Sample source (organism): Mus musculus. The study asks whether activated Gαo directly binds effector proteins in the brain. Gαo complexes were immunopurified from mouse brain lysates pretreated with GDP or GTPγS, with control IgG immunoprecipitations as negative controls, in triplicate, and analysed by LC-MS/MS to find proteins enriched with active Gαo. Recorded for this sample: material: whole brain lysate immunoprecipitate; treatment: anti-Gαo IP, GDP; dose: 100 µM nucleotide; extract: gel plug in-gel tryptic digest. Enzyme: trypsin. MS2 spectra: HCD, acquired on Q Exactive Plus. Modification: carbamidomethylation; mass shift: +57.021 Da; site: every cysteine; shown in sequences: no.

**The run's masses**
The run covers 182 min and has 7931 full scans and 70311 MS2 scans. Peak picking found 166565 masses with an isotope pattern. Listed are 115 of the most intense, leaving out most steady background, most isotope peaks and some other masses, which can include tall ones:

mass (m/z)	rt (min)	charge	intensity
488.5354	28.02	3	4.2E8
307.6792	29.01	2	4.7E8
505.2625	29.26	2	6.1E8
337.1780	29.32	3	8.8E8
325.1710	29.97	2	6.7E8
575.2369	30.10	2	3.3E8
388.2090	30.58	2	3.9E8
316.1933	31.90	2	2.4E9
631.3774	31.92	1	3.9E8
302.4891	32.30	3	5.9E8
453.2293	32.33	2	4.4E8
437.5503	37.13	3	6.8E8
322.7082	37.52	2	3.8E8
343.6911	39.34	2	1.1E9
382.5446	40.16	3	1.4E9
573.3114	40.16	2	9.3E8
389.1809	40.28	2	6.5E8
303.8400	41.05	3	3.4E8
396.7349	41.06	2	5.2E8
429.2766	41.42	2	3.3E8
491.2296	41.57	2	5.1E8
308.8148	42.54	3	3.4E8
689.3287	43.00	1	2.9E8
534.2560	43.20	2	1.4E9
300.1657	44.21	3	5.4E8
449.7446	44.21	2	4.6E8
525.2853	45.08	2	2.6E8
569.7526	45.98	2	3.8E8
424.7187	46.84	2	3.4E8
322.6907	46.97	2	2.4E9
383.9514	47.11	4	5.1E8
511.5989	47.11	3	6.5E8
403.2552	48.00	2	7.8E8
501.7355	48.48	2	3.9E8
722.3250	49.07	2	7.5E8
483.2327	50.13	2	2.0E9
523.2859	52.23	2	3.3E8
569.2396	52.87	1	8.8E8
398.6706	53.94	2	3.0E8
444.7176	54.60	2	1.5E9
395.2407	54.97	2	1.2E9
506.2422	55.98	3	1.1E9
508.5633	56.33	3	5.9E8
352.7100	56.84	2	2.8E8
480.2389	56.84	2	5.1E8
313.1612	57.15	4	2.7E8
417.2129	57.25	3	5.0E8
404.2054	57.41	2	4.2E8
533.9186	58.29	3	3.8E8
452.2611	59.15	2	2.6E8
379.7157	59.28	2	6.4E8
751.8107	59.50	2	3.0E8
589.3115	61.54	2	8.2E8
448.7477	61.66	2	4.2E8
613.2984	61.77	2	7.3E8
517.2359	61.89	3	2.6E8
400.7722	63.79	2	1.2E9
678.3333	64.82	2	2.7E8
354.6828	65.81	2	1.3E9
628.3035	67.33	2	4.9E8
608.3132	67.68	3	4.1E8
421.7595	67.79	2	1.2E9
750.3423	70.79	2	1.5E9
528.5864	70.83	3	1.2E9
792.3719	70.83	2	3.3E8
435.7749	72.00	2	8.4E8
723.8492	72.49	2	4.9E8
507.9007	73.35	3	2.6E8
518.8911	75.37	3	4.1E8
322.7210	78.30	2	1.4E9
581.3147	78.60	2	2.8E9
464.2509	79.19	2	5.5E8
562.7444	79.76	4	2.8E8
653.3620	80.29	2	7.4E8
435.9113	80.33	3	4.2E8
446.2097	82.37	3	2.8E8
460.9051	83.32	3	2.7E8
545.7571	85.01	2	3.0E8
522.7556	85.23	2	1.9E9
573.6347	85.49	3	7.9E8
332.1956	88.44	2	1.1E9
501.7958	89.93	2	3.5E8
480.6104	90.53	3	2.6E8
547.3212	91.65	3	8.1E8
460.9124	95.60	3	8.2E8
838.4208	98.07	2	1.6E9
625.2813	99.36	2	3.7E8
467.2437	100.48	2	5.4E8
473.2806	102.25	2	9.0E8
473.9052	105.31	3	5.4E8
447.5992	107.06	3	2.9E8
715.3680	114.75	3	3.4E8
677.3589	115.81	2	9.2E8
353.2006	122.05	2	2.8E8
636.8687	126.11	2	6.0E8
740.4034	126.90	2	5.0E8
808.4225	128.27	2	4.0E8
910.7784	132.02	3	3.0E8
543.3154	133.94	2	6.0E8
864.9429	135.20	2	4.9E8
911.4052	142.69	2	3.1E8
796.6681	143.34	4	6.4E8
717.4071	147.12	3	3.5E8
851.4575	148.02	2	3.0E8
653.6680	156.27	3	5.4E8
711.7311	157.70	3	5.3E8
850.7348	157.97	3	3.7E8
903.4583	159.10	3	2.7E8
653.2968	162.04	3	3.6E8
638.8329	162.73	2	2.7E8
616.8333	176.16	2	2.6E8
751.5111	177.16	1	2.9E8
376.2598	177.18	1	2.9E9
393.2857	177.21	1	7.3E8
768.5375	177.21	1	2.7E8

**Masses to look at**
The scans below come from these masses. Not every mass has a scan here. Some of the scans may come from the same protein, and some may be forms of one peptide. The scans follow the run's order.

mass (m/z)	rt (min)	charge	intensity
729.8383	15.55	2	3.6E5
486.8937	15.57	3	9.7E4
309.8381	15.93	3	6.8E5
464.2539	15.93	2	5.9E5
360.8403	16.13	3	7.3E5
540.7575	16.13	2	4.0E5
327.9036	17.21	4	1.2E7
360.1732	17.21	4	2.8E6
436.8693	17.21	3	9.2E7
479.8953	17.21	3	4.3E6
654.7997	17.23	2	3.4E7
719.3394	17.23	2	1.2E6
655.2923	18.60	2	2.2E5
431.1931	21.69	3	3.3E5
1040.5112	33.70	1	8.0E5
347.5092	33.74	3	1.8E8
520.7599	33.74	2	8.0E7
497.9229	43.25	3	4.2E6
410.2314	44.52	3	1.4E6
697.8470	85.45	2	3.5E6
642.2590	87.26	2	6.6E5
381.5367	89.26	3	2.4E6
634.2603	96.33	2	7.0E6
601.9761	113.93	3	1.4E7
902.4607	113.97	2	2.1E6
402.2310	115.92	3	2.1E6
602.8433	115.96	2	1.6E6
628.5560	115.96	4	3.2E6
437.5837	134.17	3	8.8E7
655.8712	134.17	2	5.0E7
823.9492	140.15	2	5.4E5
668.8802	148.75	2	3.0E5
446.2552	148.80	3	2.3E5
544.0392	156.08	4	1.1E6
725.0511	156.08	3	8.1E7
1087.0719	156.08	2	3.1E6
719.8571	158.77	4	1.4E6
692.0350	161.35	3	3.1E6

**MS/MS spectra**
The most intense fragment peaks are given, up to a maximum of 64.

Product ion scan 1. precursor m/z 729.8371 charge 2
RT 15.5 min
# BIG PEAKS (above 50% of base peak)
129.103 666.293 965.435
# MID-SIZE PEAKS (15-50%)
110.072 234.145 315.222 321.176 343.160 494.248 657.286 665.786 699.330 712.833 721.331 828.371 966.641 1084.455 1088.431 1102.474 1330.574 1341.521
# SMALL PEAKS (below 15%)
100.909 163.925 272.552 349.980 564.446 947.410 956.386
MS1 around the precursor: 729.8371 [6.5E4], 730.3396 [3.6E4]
First choice: KNNHHEENISSK with a sodium ion in place of a proton (+21.982 Da); the site is not settled
Posterior probability: 90%
Alternatives: none close
Matched peaks:
- 110.07: H immonium
- 129.10: y1-H2O
- 234.15: y2
- 321.18: y3
- 494.25: b4
- 665.79: y11 2+
- 699.33: y6
- 721.33: precursor-NH3 2+
- 828.37: y7
- 947.41: y8-H2O
- 965.44: y8
- 1330.57: y11

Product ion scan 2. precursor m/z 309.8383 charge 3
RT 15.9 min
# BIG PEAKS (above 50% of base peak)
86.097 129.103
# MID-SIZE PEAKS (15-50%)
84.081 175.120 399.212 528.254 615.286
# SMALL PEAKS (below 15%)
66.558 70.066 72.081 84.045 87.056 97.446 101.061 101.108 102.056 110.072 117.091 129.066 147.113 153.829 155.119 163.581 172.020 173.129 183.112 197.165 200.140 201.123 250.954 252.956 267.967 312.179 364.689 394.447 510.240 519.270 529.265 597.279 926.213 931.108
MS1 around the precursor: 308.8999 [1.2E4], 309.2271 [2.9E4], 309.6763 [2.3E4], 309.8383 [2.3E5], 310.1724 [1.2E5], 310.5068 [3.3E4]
First choice: AKLSESHR
Posterior probability: 98%
Alternatives: none close
Matched peaks:
- 84.05: E-H2O immonium
- 84.08: K-NH3 immonium
- 86.10: L/I immonium
- 101.11: K immonium
- 102.06: E immonium
- 110.07: H immonium
- 173.13: internal LS-CO
- 175.12: y1
- 183.11: b2-NH3
- 200.14: b2
- 201.12: internal LS
- 312.18: y2
- 364.69: y6 2+
- 399.21: y3
- 510.24: y4-H2O
- 528.25: y4
- 597.28: y5-H2O
- 615.29: y5

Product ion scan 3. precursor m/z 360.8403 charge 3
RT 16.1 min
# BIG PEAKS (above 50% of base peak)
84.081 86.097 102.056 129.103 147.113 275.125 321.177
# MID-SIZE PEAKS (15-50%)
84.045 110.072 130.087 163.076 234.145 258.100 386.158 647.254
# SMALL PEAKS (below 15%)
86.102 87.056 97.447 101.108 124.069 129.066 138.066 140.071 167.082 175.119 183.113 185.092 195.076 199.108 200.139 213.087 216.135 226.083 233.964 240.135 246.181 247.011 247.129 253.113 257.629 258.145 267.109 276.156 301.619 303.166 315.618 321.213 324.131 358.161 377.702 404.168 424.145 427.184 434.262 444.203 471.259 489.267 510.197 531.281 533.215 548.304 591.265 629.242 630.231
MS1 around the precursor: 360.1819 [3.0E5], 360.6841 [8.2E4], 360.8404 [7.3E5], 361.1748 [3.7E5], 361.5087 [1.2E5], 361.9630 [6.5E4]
First choice: HHEENISSK
Posterior probability: 99%
Alternatives: none close
Matched peaks:
- 84.05: E-H2O immonium
- 84.08: K-NH3 immonium
- 86.10: L/I immonium
- 87.06: N immonium
- 101.11: K immonium
- 102.06: E immonium
- 110.07: H immonium
- 129.10: y1-H2O
- 130.09: y1-NH3
- 138.07: b2 2+
- 147.11: y1
- 216.14: y2-H2O
- 234.15: y2
- 247.13: a2
- 267.11: b4 2+
- 275.13: b2
- 303.17: y3-H2O
- 315.62: b5-NH3 2+
- 321.18: y3
- 324.13: b5 2+
- 386.16: b3-H2O
- 404.17: b3
- 434.26: y4
- 510.20: internal HEEN
- 531.28: y5-NH3
- 533.22: b4
- 548.30: y5
- 629.24: b5-H2O
- 630.23: b5-NH3
- 647.25: b5

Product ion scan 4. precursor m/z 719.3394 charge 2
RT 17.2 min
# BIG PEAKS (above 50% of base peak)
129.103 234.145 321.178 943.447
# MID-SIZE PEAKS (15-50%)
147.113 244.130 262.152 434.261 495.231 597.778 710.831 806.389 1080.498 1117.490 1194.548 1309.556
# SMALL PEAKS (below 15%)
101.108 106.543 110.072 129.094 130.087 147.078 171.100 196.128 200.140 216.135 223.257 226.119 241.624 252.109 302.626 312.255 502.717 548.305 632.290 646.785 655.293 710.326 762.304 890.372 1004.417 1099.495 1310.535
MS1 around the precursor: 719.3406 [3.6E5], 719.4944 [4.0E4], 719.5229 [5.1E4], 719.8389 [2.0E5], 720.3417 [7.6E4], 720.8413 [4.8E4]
Compared with scan 1, the neutral mass is about 21.00 Da lighter. Shared peaks include that scan's y2 and y3. Shifted by that mass, divided by the ion's charge: scan 1's y11 2+ to 655.29.
First choice: KN[+0.9840]NHHEENISSK
Posterior probability: 99%
Alternatives: none close
Matched peaks:
- 101.11: a1
- 110.07: H immonium
- 129.10: y1-H2O
- 130.09: y1-NH3
- 147.11: y1
- 216.14: a2
- 226.12: b2-H2O
- 234.15: y2
- 244.13: b2
- 252.11: internal NH
- 321.18: y3
- 434.26: y4
- 495.23: b4
- 502.72: b8 2+
- 548.31: y5
- 597.78: y10 2+
- 632.29: b5
- 646.79: y11-NH3 2+
- 655.29: y11 2+
- 710.33: precursor-H2O 2+
- 710.83: precursor-NH3 2+
- 806.39: y7
- 890.37: b7
- 943.45: y8
- 1004.42: b8
- 1080.50: y9
- 1099.50: b9-H2O
- 1117.49: b9
- 1194.55: y10

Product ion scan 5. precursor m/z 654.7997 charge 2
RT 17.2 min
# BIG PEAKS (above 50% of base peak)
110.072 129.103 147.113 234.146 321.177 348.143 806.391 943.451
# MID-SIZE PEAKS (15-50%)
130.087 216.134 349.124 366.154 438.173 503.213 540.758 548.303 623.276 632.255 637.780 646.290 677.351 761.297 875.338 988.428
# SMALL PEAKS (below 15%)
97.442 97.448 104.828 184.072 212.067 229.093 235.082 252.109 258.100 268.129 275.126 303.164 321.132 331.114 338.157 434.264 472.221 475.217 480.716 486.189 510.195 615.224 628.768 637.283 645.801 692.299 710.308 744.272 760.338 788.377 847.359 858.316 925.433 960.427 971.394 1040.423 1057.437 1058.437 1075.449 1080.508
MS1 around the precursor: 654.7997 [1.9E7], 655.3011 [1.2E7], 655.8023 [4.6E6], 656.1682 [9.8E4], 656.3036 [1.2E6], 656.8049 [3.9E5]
Against scan 3, this peptide measures about 228.09 Da heavier. Shared peaks include that scan's y1, y2, y3, y4 and y5. Shifted by that mass, divided by the ion's charge: scan 3's b2 to 503.21 (b4 here), b3 to 632.26 (b5 here), b4 to 761.30 (b6 here), b5 to 875.34 (b7 here), b5 2+ to 438.17 (b7 2+ here).
First choice: NNHHEENISSK
Posterior probability: 99%
Alternatives: none close
Matched peaks:
- 110.07: H immonium
- 129.10: y1-H2O
- 130.09: y1-NH3
- 147.11: y1
- 212.07: b2-NH3
- 216.13: y2-H2O
- 229.09: b2
- 234.15: y2
- 252.11: internal NH
- 275.13: internal HH
- 303.16: y3-H2O
- 321.18: y3
- 338.16: a3
- 348.14: b3-H2O
- 349.12: b3-NH3
- 366.15: b3
- 434.26: y4
- 438.17: b7 2+
- 475.22: a4
- 486.19: b4-NH3
- 503.21: b4
- 510.20: internal HEEN
- 540.76: y9 2+
- 548.30: y5
- 615.22: b5-NH3
- 632.26: b5
- 645.80: precursor-H2O 2+
- 646.29: precursor-NH3 2+
- 677.35: y6
- 744.27: b6-NH3
- 761.30: b6
- 788.38: y7-H2O
- 806.39: y7
- 858.32: b7-NH3
- 875.34: b7
- 925.43: y8-H2O
- 943.45: y8
- 960.43: a8
- 971.39: b8-NH3
- 988.43: b8
- 1057.44: b9-H2O
- 1058.44: b9-NH3
- 1075.45: b9
- 1080.51: y9

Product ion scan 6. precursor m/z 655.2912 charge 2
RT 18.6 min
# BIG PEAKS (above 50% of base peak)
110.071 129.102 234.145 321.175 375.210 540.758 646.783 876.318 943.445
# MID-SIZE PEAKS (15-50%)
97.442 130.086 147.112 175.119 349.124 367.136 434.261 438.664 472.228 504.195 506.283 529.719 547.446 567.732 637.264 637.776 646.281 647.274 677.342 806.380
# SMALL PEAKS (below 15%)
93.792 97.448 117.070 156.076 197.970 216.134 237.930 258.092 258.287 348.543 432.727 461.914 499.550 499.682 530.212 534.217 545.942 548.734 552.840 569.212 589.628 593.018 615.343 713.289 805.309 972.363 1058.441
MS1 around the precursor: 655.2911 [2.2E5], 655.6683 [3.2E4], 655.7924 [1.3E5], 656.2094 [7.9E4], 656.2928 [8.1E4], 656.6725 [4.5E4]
Relative to scan 5, this peptide measures about 0.98 Da heavier. The peaks in common include that scan's y1, y2, y3, y4, y6, y7, y8 and y9 2+. Shifted by that mass, divided by the ion's charge: that scan's b3 to 367.14, b4 to 504.20, b7 to 876.32, b7 2+ to 438.66.
First choice: N[+0.9840]NHHEENISSK
Posterior probability: 50%
Alternatives: NN[+0.9840]HHEENISSK [45%]
Positional isomers that this scan does not fully resolve.
Matched peaks (top candidate):
- 110.07: H immonium
- 129.10: y1-H2O
- 130.09: y1-NH3
- 147.11: y1
- 216.13: y2-H2O
- 234.15: y2
- 321.18: y3
- 349.12: b3-H2O
- 367.14: b3
- 434.26: y4
- 438.66: b7 2+
- 472.23: y8 2+
- 504.20: b4
- 529.72: b9-H2O 2+
- 530.21: b9-NH3 2+
- 540.76: y9 2+
- 646.28: precursor-H2O 2+
- 646.78: precursor-NH3 2+
- 677.34: y6
- 806.38: y7
- 876.32: b7
- 943.45: y8

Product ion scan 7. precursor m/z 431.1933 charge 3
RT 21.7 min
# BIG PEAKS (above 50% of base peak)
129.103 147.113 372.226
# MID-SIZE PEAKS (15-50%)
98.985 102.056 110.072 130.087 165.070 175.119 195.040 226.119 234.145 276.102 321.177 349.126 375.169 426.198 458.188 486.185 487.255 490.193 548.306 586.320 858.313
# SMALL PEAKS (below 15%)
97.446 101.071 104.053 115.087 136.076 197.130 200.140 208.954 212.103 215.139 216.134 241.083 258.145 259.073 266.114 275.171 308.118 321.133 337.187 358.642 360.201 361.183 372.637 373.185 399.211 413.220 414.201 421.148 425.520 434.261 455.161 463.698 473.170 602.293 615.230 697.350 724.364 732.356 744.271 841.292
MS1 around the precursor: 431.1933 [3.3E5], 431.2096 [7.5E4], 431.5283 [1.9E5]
First choice: N[-17.0265]NHHEENISSK
Posterior probability: 35%
Alternatives: NN[-17.0265]HHEENISSK [35%]
Positional isomers that this scan does not fully resolve.
Matched peaks (top candidate):
- 102.06: E immonium
- 110.07: H immonium
- 129.10: y1-H2O
- 130.09: y1-NH3
- 147.11: y1
- 195.04: b2-NH3
- 216.13: y2-H2O
- 234.15: y2
- 308.12: b5 2+
- 321.13: a3
- 321.18: y3
- 349.13: b3
- 372.64: b6 2+
- 421.15: b7-NH3 2+
- 425.52: precursor-NH3 3+
- 434.26: y4
- 458.19: a4
- 486.19: b4
- 548.31: y5
- 615.23: b5
- 744.27: b6
- 841.29: b7-NH3
- 858.31: b7

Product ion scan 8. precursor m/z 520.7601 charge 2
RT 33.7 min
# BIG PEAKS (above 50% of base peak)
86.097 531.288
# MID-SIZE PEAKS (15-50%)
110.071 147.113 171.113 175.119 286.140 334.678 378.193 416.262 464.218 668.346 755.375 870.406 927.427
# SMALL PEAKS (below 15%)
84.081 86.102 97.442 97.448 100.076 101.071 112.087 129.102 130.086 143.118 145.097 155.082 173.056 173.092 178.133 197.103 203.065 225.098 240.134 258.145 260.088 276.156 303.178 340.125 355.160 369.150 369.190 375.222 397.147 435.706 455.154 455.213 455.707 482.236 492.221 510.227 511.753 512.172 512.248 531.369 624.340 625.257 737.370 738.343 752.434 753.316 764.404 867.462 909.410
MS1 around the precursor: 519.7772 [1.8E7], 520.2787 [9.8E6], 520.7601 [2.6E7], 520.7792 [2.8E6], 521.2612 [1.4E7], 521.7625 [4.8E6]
First choice: LGDSHDLQR
Posterior probability: 99%
Alternatives: none close
Matched peaks:
- 86.10: L/I immonium
- 101.07: Q immonium
- 110.07: H immonium
- 112.09: R-NH3 immonium
- 143.12: a2
- 171.11: b2
- 173.06: internal GD
- 175.12: y1
- 197.10: internal SH-CO
- 203.07: internal DS
- 225.10: internal SH
- 258.15: a3
- 260.09: internal GDS
- 286.14: b3
- 303.18: y2
- 334.68: y5 2+
- 340.13: internal DSH
- 355.16: b4-H2O
- 369.19: y6-H2O 2+
- 378.19: y6 2+
- 397.15: internal GDSH
- 416.26: y3
- 435.71: y7 2+
- 455.15: internal DSHD
- 455.21: y8-H2O 2+
- 455.71: y8-NH3 2+
- 464.22: y8 2+
- 482.24: a5
- 492.22: b5-H2O
- 510.23: b5
- 511.75: precursor-H2O 2+
- 512.25: precursor-NH3 2+
- 531.29: y4
- 625.26: b6
- 668.35: y5
- 737.37: y6-H2O
- 738.34: b7
- 755.38: y6
- 870.41: y7
- 909.41: y8-H2O
- 927.43: y8

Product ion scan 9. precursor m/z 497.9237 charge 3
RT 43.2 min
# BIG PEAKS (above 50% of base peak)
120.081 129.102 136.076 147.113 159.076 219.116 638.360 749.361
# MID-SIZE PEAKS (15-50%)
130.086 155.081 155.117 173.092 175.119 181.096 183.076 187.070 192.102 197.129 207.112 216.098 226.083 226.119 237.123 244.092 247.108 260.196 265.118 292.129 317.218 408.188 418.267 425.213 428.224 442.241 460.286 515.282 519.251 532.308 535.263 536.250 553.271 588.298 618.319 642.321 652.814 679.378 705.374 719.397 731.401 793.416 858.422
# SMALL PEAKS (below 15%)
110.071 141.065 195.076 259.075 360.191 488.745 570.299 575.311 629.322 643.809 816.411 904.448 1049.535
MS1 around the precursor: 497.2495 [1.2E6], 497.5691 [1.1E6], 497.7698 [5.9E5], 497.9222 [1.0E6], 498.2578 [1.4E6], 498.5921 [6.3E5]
First choice: EANKQQNFNTGIK
Posterior probability: 99%
Alternatives: none close
Matched peaks:
- 120.08: F immonium
- 129.10: y1-H2O
- 130.09: y1-NH3
- 147.11: y1
- 173.09: a2
- 183.08: b2-H2O
- 260.20: y2
- 317.22: y3
- 418.27: y4
- 425.21: b4-H2O
- 442.24: internal ANKQ
- 515.28: y5-NH3
- 532.31: y5
- 553.27: b5-H2O
- 679.38: y6
- 793.42: y7
- 904.45: y8-NH3
- 1049.54: y9

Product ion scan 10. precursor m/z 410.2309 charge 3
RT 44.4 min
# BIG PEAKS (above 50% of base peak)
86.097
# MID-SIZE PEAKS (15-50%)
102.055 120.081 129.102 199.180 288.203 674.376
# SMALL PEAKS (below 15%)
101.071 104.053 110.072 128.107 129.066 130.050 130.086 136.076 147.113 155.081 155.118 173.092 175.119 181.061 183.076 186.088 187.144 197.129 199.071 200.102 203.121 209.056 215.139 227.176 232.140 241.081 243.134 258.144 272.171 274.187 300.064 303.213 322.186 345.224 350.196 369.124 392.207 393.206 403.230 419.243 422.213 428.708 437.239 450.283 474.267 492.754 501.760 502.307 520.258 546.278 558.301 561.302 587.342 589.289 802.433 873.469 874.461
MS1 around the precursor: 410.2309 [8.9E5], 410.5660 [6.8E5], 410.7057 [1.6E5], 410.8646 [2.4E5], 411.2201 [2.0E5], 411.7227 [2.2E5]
First choice: LLEAQSHFRK
Posterior probability: 99%
Alternatives: none close
Matched peaks:
- 86.10: L/I immonium
- 101.07: Q immonium
- 102.06: E immonium
- 110.07: H immonium
- 120.08: F immonium
- 129.10: y1-H2O
- 130.09: y1-NH3
- 147.11: y1
- 199.18: a2
- 200.10: internal AQ
- 215.14: internal LE-CO
- 227.18: b2
- 243.13: internal LE
- 303.21: y2
- 393.21: y6-NH3 2+
- 437.24: y7 2+
- 450.28: y3
- 492.75: y8-H2O 2+
- 501.76: y8 2+
- 558.30: y9 2+
- 587.34: y4
- 674.38: y5
- 802.43: y6
- 873.47: y7

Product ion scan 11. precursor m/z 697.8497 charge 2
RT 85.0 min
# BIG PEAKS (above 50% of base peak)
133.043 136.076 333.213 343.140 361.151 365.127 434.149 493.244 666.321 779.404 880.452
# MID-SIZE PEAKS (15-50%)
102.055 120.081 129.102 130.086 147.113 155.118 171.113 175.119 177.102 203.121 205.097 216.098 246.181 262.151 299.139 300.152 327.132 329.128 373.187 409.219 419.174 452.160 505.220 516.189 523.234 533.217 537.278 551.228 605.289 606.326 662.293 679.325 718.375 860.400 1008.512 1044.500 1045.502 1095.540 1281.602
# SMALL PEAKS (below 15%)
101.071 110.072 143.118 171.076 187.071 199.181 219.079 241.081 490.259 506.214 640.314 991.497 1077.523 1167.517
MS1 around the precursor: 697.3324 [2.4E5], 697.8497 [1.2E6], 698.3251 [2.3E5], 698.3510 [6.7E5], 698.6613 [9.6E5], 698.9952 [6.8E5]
First choice: LGESQTLQ[+0.9840]QFSR
Posterior probability: 95%
Alternatives: none close
Matched peaks:
- 101.07: Q immonium
- 102.06: E immonium
- 120.08: F immonium
- 143.12: a2
- 171.11: b2
- 175.12: y1
- 262.15: y2
- 300.15: b3
- 409.22: y3
- 537.28: y4
- 666.32: y5
- 779.40: y6
- 880.45: y7
- 1008.51: y8
- 1077.52: y9-H2O
- 1095.54: y9
- 1281.60: y11

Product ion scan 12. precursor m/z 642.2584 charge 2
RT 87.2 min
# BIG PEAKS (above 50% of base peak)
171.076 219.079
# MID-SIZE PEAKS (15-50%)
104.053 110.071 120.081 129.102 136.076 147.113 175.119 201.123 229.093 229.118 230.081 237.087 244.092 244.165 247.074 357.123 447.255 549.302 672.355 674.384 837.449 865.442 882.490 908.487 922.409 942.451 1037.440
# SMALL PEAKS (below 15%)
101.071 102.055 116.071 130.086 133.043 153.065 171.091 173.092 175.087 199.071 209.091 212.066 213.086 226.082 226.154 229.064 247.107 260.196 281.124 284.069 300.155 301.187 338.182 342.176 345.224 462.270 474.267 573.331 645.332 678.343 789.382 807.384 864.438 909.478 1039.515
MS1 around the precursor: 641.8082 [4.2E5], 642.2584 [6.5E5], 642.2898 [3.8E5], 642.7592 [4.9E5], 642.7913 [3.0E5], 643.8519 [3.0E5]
First choice: DMDDEESW[+15.9949]IK
Posterior probability: 90%
Alternatives: none close
Matched peaks:
- 102.06: E immonium
- 104.05: M immonium
- 129.10: y1-H2O
- 130.09: y1-NH3
- 147.11: y1
- 219.08: a2
- 229.06: b2-H2O
- 247.07: b2
- 260.20: y2
- 462.27: y3
- 549.30: y4
- 678.34: y5
- 789.38: y6-H2O
- 807.38: y6
- 922.41: y7
- 1037.44: y8

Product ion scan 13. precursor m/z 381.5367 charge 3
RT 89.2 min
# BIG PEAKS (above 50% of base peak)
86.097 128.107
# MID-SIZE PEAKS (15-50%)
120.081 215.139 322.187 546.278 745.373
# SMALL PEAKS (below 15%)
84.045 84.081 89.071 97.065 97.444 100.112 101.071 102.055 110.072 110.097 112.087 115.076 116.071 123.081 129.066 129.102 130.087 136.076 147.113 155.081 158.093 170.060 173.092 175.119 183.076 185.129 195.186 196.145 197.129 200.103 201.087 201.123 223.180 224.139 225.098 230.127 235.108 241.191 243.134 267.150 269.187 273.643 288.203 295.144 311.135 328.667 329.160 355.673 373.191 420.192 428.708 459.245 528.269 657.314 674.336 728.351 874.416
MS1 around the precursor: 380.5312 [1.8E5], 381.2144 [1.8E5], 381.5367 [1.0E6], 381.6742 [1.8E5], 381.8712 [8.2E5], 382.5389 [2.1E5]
First choice: [+42.0106]-LLEAQSHFR
Posterior probability: 85%
Alternatives: none close
Matched peaks:
- 84.05: E-H2O immonium
- 86.10: L/I immonium
- 101.07: Q immonium
- 102.06: E immonium
- 110.07: H immonium
- 112.09: R-NH3 immonium
- 120.08: F immonium
- 128.11: a1
- 158.09: y1-NH3
- 173.09: internal EA-CO
- 175.12: y1
- 183.08: internal EA-H2O
- 200.10: internal AQ
- 201.09: internal EA
- 215.14: internal LE-CO
- 225.10: internal SH
- 230.13: y3 2+
- 241.19: a2
- 243.13: internal LE
- 269.19: b2
- 273.64: y4 2+
- 322.19: y2
- 328.67: y5-H2O 2+
- 329.16: y5-NH3 2+
- 373.19: y6 2+
- 428.71: y7-H2O 2+
- 459.25: y3
- 528.27: y4-H2O
- 546.28: y4
- 657.31: y5-NH3
- 674.34: y5
- 728.35: y6-NH3
- 745.37: y6
- 874.42: y7

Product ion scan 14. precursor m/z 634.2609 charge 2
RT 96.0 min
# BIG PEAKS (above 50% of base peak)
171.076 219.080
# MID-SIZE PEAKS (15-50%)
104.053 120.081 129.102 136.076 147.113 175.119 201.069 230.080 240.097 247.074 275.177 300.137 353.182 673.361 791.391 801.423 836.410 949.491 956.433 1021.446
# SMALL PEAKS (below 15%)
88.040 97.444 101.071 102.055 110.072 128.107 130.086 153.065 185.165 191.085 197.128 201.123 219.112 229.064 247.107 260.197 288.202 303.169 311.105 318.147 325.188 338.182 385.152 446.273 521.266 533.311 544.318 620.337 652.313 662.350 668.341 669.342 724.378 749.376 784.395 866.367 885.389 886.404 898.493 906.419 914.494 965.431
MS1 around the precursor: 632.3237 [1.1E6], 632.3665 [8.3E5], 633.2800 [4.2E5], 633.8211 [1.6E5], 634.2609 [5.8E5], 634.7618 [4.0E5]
Relative to scan 12, this peptide measures about 16.00 Da lighter. Recurring here: that scan's b2, y1 and y2. Moved by the same mass: that scan's y3 to 446.27, y4 to 533.31, y5 to 662.35, y6 to 791.39, y7 to 906.42.
First choice: DMDDEESWIK
Posterior probability: 99%
Alternatives: none close
Matched peaks:
- 88.04: a1
- 102.06: E immonium
- 104.05: M immonium
- 129.10: y1-H2O
- 130.09: y1-NH3
- 147.11: y1
- 219.08: a2
- 229.06: b2-H2O
- 247.07: b2
- 260.20: y2
- 446.27: y3
- 533.31: y4
- 662.35: y5
- 791.39: y6
- 906.42: y7
- 1021.45: y8

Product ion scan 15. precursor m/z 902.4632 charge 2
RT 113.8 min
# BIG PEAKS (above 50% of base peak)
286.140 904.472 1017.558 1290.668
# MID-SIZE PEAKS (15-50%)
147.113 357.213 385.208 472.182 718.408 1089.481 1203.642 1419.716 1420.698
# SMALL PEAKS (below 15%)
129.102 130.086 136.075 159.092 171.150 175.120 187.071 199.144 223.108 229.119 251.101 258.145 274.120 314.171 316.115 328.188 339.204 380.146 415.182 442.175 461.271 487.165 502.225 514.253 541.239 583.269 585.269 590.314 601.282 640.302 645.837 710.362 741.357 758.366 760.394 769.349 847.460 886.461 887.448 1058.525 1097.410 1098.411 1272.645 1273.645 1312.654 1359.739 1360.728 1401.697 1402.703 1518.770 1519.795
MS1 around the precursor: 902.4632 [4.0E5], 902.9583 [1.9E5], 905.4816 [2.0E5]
First choice: ADVVESWIGEKENSLK
Posterior probability: 99%
Alternatives: none close
Matched peaks:
- 129.10: y1-H2O
- 130.09: y1-NH3
- 147.11: y1
- 159.09: W immonium
- 171.15: internal VV-CO
- 187.07: b2
- 199.14: internal VV
- 229.12: internal VE
- 258.15: a3
- 274.12: internal SW
- 286.14: b3
- 314.17: internal DVV
- 328.19: internal VVE
- 357.21: a4
- 385.21: b4
- 461.27: y4
- 514.25: b5
- 583.27: b6-H2O
- 590.31: y5
- 601.28: b6
- 645.84: y11 2+
- 710.36: y12 2+
- 718.41: y6
- 769.35: b7-H2O
- 847.46: y7
- 886.46: y8-H2O
- 887.45: y8-NH3
- 904.47: y8
- 1017.56: y9
- 1203.64: y10
- 1273.65: y11-NH3
- 1290.67: y11
- 1401.70: y12-H2O
- 1419.72: y12
- 1518.77: y13

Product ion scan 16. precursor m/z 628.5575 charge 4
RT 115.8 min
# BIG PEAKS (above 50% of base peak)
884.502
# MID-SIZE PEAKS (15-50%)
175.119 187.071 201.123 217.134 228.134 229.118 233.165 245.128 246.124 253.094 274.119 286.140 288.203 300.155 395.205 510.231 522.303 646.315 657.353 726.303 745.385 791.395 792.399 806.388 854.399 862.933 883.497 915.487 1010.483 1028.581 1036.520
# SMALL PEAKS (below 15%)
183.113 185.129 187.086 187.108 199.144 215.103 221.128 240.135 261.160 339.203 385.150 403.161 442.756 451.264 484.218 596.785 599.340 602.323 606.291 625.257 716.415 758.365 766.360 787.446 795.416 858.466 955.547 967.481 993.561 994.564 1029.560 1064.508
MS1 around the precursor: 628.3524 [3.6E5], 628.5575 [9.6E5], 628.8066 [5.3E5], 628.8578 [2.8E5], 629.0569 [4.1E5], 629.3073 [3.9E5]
Relative to scan 15, this peptide measures about 707.29 Da heavier. Shared peaks include scan 15's b2 and b3. Moved by the same mass: scan 15's y1 to 854.40 (y7 here).
First choice: ADVVESWIGEKENSLKTDDYGR
Posterior probability: 99%
Alternatives: none close
Matched peaks:
- 175.12: y1
- 187.07: b2
- 286.14: b3
- 300.16: internal IGE
- 385.15: internal ESW-H2O
- 395.21: y3
- 403.16: internal ESW
- 510.23: y4
- 625.26: y5
- 726.30: y6
- 806.39: y14 2+
- 854.40: y7
- 862.93: y15 2+
- 967.48: y8

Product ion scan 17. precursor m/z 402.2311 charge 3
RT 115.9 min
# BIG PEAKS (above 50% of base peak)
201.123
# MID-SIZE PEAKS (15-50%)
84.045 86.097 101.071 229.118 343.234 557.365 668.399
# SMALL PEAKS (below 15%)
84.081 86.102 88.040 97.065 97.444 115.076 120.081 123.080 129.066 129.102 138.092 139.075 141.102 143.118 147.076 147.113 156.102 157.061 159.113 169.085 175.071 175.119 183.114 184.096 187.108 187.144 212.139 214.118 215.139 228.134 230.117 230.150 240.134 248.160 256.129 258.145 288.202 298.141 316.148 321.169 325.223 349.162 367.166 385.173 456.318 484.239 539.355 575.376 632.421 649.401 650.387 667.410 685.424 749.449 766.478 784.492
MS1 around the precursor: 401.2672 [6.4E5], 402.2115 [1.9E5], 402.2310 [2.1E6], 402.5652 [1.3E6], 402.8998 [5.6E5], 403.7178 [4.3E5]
First choice: DLSSVQTLLTK
Posterior probability: 99%
Alternatives: none close
Matched peaks:
- 84.05: Q-NH3 immonium
- 84.08: K-NH3 immonium
- 86.10: L/I immonium
- 88.04: a1
- 101.07: Q immonium
- 129.10: y1-H2O
- 147.08: internal SS-CO
- 147.11: y1
- 157.06: internal SS-H2O
- 159.11: internal SV-CO
- 175.07: internal SS
- 187.11: internal SV
- 187.14: internal TL-CO
- 201.12: a2
- 215.14: internal TL
- 228.13: internal VQ
- 229.12: b2
- 230.15: y2-H2O
- 248.16: y2
- 298.14: b3-H2O
- 316.15: b3
- 343.23: y3-H2O
- 385.17: b4-H2O
- 456.32: y4-H2O
- 484.24: b5-H2O
- 557.37: y5-H2O
- 575.38: y5
- 685.42: y6-H2O
- 784.49: y7-H2O

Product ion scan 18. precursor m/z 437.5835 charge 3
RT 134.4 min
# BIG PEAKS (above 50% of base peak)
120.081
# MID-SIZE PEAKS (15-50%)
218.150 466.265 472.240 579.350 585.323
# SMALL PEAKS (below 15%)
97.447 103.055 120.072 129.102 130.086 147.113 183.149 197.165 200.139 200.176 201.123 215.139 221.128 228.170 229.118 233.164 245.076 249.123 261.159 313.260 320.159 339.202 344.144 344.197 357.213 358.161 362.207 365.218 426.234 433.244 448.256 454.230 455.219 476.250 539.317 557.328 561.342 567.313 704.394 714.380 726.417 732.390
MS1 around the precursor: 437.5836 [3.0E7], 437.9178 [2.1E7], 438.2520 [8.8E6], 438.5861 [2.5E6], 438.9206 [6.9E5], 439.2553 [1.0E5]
First choice: KVEDLFLTFAK
Posterior probability: 99%
Alternatives: none close
Matched peaks:
- 120.08: F immonium
- 129.10: y1-H2O
- 130.09: y1-NH3
- 147.11: y1
- 200.14: y2-H2O
- 200.18: a2
- 201.12: y2-NH3
- 215.14: internal LT
- 218.15: y2
- 221.13: internal TF-CO
- 228.17: b2
- 229.12: internal VE
- 233.16: internal LF-CO
- 245.08: internal ED
- 249.12: internal TF
- 261.16: internal LF
- 320.16: internal TFA
- 339.20: b3-H2O
- 344.14: internal VED
- 344.20: internal FLT-H2O
- 357.21: b3
- 358.16: internal EDL
- 362.21: internal FLT
- 365.22: y3
- 433.24: internal LTFA
- 448.26: y4-H2O
- 454.23: b4-H2O
- 466.27: y4
- 472.24: b4
- 557.33: a5
- 561.34: y5-H2O
- 567.31: b5-H2O
- 579.35: y5
- 585.32: b5
- 704.39: a6
- 714.38: b6-H2O
- 726.42: y6
- 732.39: b6

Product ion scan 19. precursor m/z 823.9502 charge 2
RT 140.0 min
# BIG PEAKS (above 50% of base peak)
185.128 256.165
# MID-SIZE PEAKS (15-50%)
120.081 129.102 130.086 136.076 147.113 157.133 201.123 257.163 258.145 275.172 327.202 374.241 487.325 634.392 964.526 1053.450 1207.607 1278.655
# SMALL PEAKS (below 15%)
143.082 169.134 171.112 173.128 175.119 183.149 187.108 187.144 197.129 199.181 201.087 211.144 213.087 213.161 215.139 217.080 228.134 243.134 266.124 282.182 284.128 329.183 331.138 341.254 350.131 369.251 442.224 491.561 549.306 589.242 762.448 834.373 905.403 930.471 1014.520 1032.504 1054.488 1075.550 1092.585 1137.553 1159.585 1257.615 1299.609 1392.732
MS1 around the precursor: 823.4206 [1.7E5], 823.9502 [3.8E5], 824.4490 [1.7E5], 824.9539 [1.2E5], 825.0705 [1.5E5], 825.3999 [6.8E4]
First choice: LAALADQW[+15.9949]QFLVQK
Posterior probability: 90%
Alternatives: none close
Matched peaks:
- 120.08: F immonium
- 129.10: y1-H2O
- 130.09: y1-NH3
- 143.08: internal AA
- 147.11: y1
- 157.13: a2
- 185.13: b2
- 213.16: internal LV
- 228.13: internal VQ
- 256.17: b3
- 257.16: y2-H2O
- 258.15: y2-NH3
- 275.17: y2
- 327.20: internal AALA
- 331.14: internal QW[+15.9949]
- 341.25: a4
- 369.25: b4
- 374.24: y3
- 487.33: y4
- 634.39: y5
- 762.45: y6
- 964.53: y7
- 1075.55: y8-NH3
- 1092.59: y8
- 1207.61: y9
- 1278.66: y10

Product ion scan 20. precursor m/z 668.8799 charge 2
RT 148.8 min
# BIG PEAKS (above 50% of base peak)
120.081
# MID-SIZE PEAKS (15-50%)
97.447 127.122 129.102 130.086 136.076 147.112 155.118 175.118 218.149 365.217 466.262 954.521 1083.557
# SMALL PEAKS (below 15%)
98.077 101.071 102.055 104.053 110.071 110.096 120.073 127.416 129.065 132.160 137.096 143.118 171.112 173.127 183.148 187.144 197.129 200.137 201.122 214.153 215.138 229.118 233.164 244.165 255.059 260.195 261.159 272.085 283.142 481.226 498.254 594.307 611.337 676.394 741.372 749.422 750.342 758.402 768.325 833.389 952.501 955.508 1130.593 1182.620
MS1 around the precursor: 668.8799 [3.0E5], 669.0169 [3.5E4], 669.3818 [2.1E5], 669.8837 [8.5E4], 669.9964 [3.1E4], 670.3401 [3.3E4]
Relative to scan 18, the neutral mass is about 26.02 Da heavier. The peaks in common include scan 18's y1, y2, y3 and y4. Moved by the same mass: scan 18's b4 to 498.25, b5 to 611.34, b6 to 758.40.
First choice: [+26.0157]-KVEDLFLTFAK
Posterior probability: 90%
Alternatives: none close
Matched peaks:
- 102.06: E immonium
- 120.08: F immonium
- 127.12: a1
- 129.10: y1-H2O
- 130.09: y1-NH3
- 147.11: y1
- 155.12: b1
- 187.14: internal LT-CO
- 197.13: internal LT-H2O
- 200.14: y2-H2O
- 201.12: y2-NH3
- 215.14: internal LT
- 218.15: y2
- 229.12: internal VE
- 233.16: internal LF-CO
- 261.16: internal LF
- 365.22: y3
- 466.26: y4
- 481.23: b4-NH3
- 498.25: b4
- 594.31: b5-NH3
- 611.34: b5
- 741.37: b6-NH3
- 758.40: b6
- 954.52: y8
- 955.51: b8-NH3
- 1083.56: y9
- 1182.62: y10

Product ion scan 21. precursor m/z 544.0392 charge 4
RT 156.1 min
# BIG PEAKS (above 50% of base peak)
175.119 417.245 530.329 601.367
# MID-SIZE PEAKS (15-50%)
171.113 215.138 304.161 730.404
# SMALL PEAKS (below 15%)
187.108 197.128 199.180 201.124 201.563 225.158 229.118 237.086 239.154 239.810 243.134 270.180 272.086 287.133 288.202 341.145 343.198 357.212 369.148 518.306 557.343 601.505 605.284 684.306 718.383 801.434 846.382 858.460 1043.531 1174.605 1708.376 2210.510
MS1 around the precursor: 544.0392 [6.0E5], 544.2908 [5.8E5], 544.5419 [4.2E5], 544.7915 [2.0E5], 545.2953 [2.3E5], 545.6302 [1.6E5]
First choice: GLVSSDELAKDVTGAEALLER
Posterior probability: 99%
Alternatives: none close
Matched peaks:
- 171.11: b2
- 175.12: y1
- 187.11: internal VS
- 201.12: internal VT
- 215.14: internal EL-CO
- 243.13: internal EL
- 270.18: b3
- 287.13: y2-NH3
- 304.16: y2
- 343.20: internal KDV
- 357.21: b4
- 417.25: y3
- 530.33: y4
- 601.37: y5
- 730.40: y6
- 858.46: y8

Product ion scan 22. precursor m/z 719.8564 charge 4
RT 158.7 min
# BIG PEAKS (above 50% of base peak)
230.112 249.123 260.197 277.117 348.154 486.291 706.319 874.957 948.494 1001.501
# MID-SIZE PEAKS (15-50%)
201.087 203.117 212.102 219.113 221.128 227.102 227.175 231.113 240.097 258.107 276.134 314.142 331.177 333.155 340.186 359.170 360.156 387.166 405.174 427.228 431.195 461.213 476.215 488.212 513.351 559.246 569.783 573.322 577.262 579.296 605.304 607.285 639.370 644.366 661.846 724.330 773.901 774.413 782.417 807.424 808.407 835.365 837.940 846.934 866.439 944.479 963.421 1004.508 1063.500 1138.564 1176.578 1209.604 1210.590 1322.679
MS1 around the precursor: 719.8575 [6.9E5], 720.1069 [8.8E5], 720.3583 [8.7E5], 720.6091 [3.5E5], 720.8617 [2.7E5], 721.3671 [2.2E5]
First choice: AGTFQ[+0.9840]AFEQFGQQLLAHGHYASPEIK
Posterior probability: 95%
Alternatives: none close
Matched peaks:
- 201.09: internal Q[+0.9840]A
- 212.10: b3-H2O
- 219.11: internal AF
- 221.13: internal TF-CO
- 227.10: internal PE
- 227.18: internal LL
- 230.11: b3
- 231.11: internal TF-H2O
- 240.10: internal EQ-H2O
- 249.12: internal TF
- 258.11: internal EQ
- 260.20: y2
- 276.13: internal QF
- 277.12: internal FQ[+0.9840]
- 333.16: internal QFG
- 340.19: internal PEI
- 348.15: internal FQ[+0.9840]A
- 359.17: b4-H2O
- 387.17: internal FEQ-H2O
- 405.17: internal FEQ
- 427.23: internal GQQL
- 461.21: internal QFGQ
- 476.22: internal AFEQ
- 486.29: y4
- 488.21: b5-H2O
- 559.25: b6-H2O
- 569.78: y10 2+
- 573.32: y5
- 577.26: b6
- 605.30: y11 2+
- 644.37: y6
- 661.85: y12 2+
- 706.32: b7-H2O
- 724.33: b7
- 773.90: y14-NH3 2+
- 782.42: y14 2+
- 807.42: y7
- 835.37: b8-H2O
- 837.94: y15-NH3 2+
- 866.44: y16-NH3 2+
- 874.96: y16 2+
- 944.48: y8
- 948.49: y17 2+
- 963.42: b9-H2O
- 1001.50: y9
- 1138.56: y10
- 1209.60: y11
- 1322.68: y12

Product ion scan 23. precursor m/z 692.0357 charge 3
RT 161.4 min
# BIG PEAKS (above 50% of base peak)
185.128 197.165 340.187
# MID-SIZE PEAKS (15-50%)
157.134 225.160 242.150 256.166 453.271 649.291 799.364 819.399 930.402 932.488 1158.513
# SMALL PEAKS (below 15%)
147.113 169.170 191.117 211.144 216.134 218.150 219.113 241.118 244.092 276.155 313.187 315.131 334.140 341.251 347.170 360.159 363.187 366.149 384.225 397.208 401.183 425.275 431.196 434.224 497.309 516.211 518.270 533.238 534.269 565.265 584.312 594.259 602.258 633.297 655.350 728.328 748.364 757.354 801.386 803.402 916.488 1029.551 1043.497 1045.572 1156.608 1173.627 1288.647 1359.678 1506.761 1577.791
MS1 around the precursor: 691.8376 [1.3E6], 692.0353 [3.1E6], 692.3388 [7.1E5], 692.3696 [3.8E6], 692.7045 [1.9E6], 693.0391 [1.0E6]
First choice: IAALQAFADQLIAVDH[+15.9949]YAK
Posterior probability: 45%
Alternatives: none close
Matched peaks:
- 147.11: y1
- 157.13: a2
- 185.13: b2
- 218.15: y2
- 256.17: b3
- 313.19: internal ALQ
- 315.13: internal ADQ
- 334.14: internal FAD
- 347.17: internal QAF
- 384.23: internal AALQ
- 497.31: b5
- 534.27: y4
- 649.29: y5
- 748.36: y6
- 801.39: y7-H2O
- 819.40: y7
- 932.49: y8
- 1045.57: y9
- 1156.61: y10-NH3
- 1173.63: y10
- 1288.65: y11
- 1359.68: y12
- 1506.76: y13
- 1577.79: y14

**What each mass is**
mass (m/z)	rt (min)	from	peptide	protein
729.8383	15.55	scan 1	KNNHHEENISSK plus a sodium ion in place of a proton (+21.982 Da), site not determined	Sptan1
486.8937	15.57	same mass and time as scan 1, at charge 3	KNNHHEENISSK with a sodium ion in place of a proton (+21.982 Da) (unlocalised)	Sptan1
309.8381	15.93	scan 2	AKLSESHR	Sptan1
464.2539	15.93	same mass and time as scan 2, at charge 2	AKLSESHR	Sptan1
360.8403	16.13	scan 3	HHEENISSK	Sptan1
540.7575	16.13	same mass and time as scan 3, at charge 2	HHEENISSK	Sptan1
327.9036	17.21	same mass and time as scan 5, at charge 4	NNHHEENISSK	Sptan1
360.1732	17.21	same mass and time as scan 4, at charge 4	KN[+0.9840]NHHEENISSK	Sptan1
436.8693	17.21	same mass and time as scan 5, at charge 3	NNHHEENISSK	Sptan1
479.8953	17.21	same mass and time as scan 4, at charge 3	KN[+0.9840]NHHEENISSK	Sptan1
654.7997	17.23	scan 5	NNHHEENISSK	Sptan1
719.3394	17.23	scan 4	KN[+0.9840]NHHEENISSK	Sptan1
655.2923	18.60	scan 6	N[+0.9840]NHHEENISSK (site uncertain)	Sptan1
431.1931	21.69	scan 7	N[-17.0265]NHHEENISSK (only a guess)	Sptan1, if the peptide is right
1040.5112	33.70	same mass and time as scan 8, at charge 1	LGDSHDLQR	Sptan1
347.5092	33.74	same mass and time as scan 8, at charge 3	LGDSHDLQR	Sptan1
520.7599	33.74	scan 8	LGDSHDLQR	Sptan1
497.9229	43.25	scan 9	EANKQQNFNTGIK	Sptan1
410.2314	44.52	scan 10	LLEAQSHFRK	Sptan1
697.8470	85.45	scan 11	LGESQTLQ[+0.9840]QFSR	Sptan1
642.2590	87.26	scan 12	DMDDEESW[+15.9949]IK	Sptan1
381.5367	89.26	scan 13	[+42.0106]-LLEAQSHFR	Sptan1
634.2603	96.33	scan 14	DMDDEESWIK	Sptan1
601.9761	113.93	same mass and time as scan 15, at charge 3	ADVVESWIGEKENSLK	Sptan1
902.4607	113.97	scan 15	ADVVESWIGEKENSLK	Sptan1
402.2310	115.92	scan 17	DLSSVQTLLTK	Sptan1
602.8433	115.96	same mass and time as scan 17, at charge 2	DLSSVQTLLTK	Sptan1
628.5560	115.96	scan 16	ADVVESWIGEKENSLKTDDYGR	Sptan1
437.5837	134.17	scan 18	KVEDLFLTFAK	Sptan1
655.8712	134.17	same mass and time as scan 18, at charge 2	KVEDLFLTFAK	Sptan1
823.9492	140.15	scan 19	LAALADQW[+15.9949]QFLVQK	Sptan1
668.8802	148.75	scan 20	[+26.0157]-KVEDLFLTFAK	Sptan1
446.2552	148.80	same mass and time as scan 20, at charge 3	[+26.0157]-KVEDLFLTFAK	Sptan1
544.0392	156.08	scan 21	GLVSSDELAKDVTGAEALLER	Sptan1
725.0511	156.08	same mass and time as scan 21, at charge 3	GLVSSDELAKDVTGAEALLER	Sptan1
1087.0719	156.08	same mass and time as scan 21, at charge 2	GLVSSDELAKDVTGAEALLER	Sptan1
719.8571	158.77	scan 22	AGTFQ[+0.9840]AFEQFGQQLLAHGHYASPEIK	Sptan1
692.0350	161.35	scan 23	IAALQAFADQLIAVDH[+15.9949]YAK (only a guess)	Sptan1, if the peptide is right

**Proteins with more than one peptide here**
- Scans 1, 2, 3, 4, 5, 6, 8, 9, 10, 11, 12, 13, 14, 15, 16, 17, 18, 19, 20, 21 and 22: 17 peptides of Spectrin alpha chain, non-erythrocytic 1 (Sptan1, P16546). These scans cover residues 1335-1343, 1360-1380, 1392-1417, 1547-1558, 1633-1646, 1656-1668, 1758-1765, 1772-1781, 1939-1950, 1985-2017 and 2079-2098 of its 2472 residues. Scans 7 and 23 may belong here too.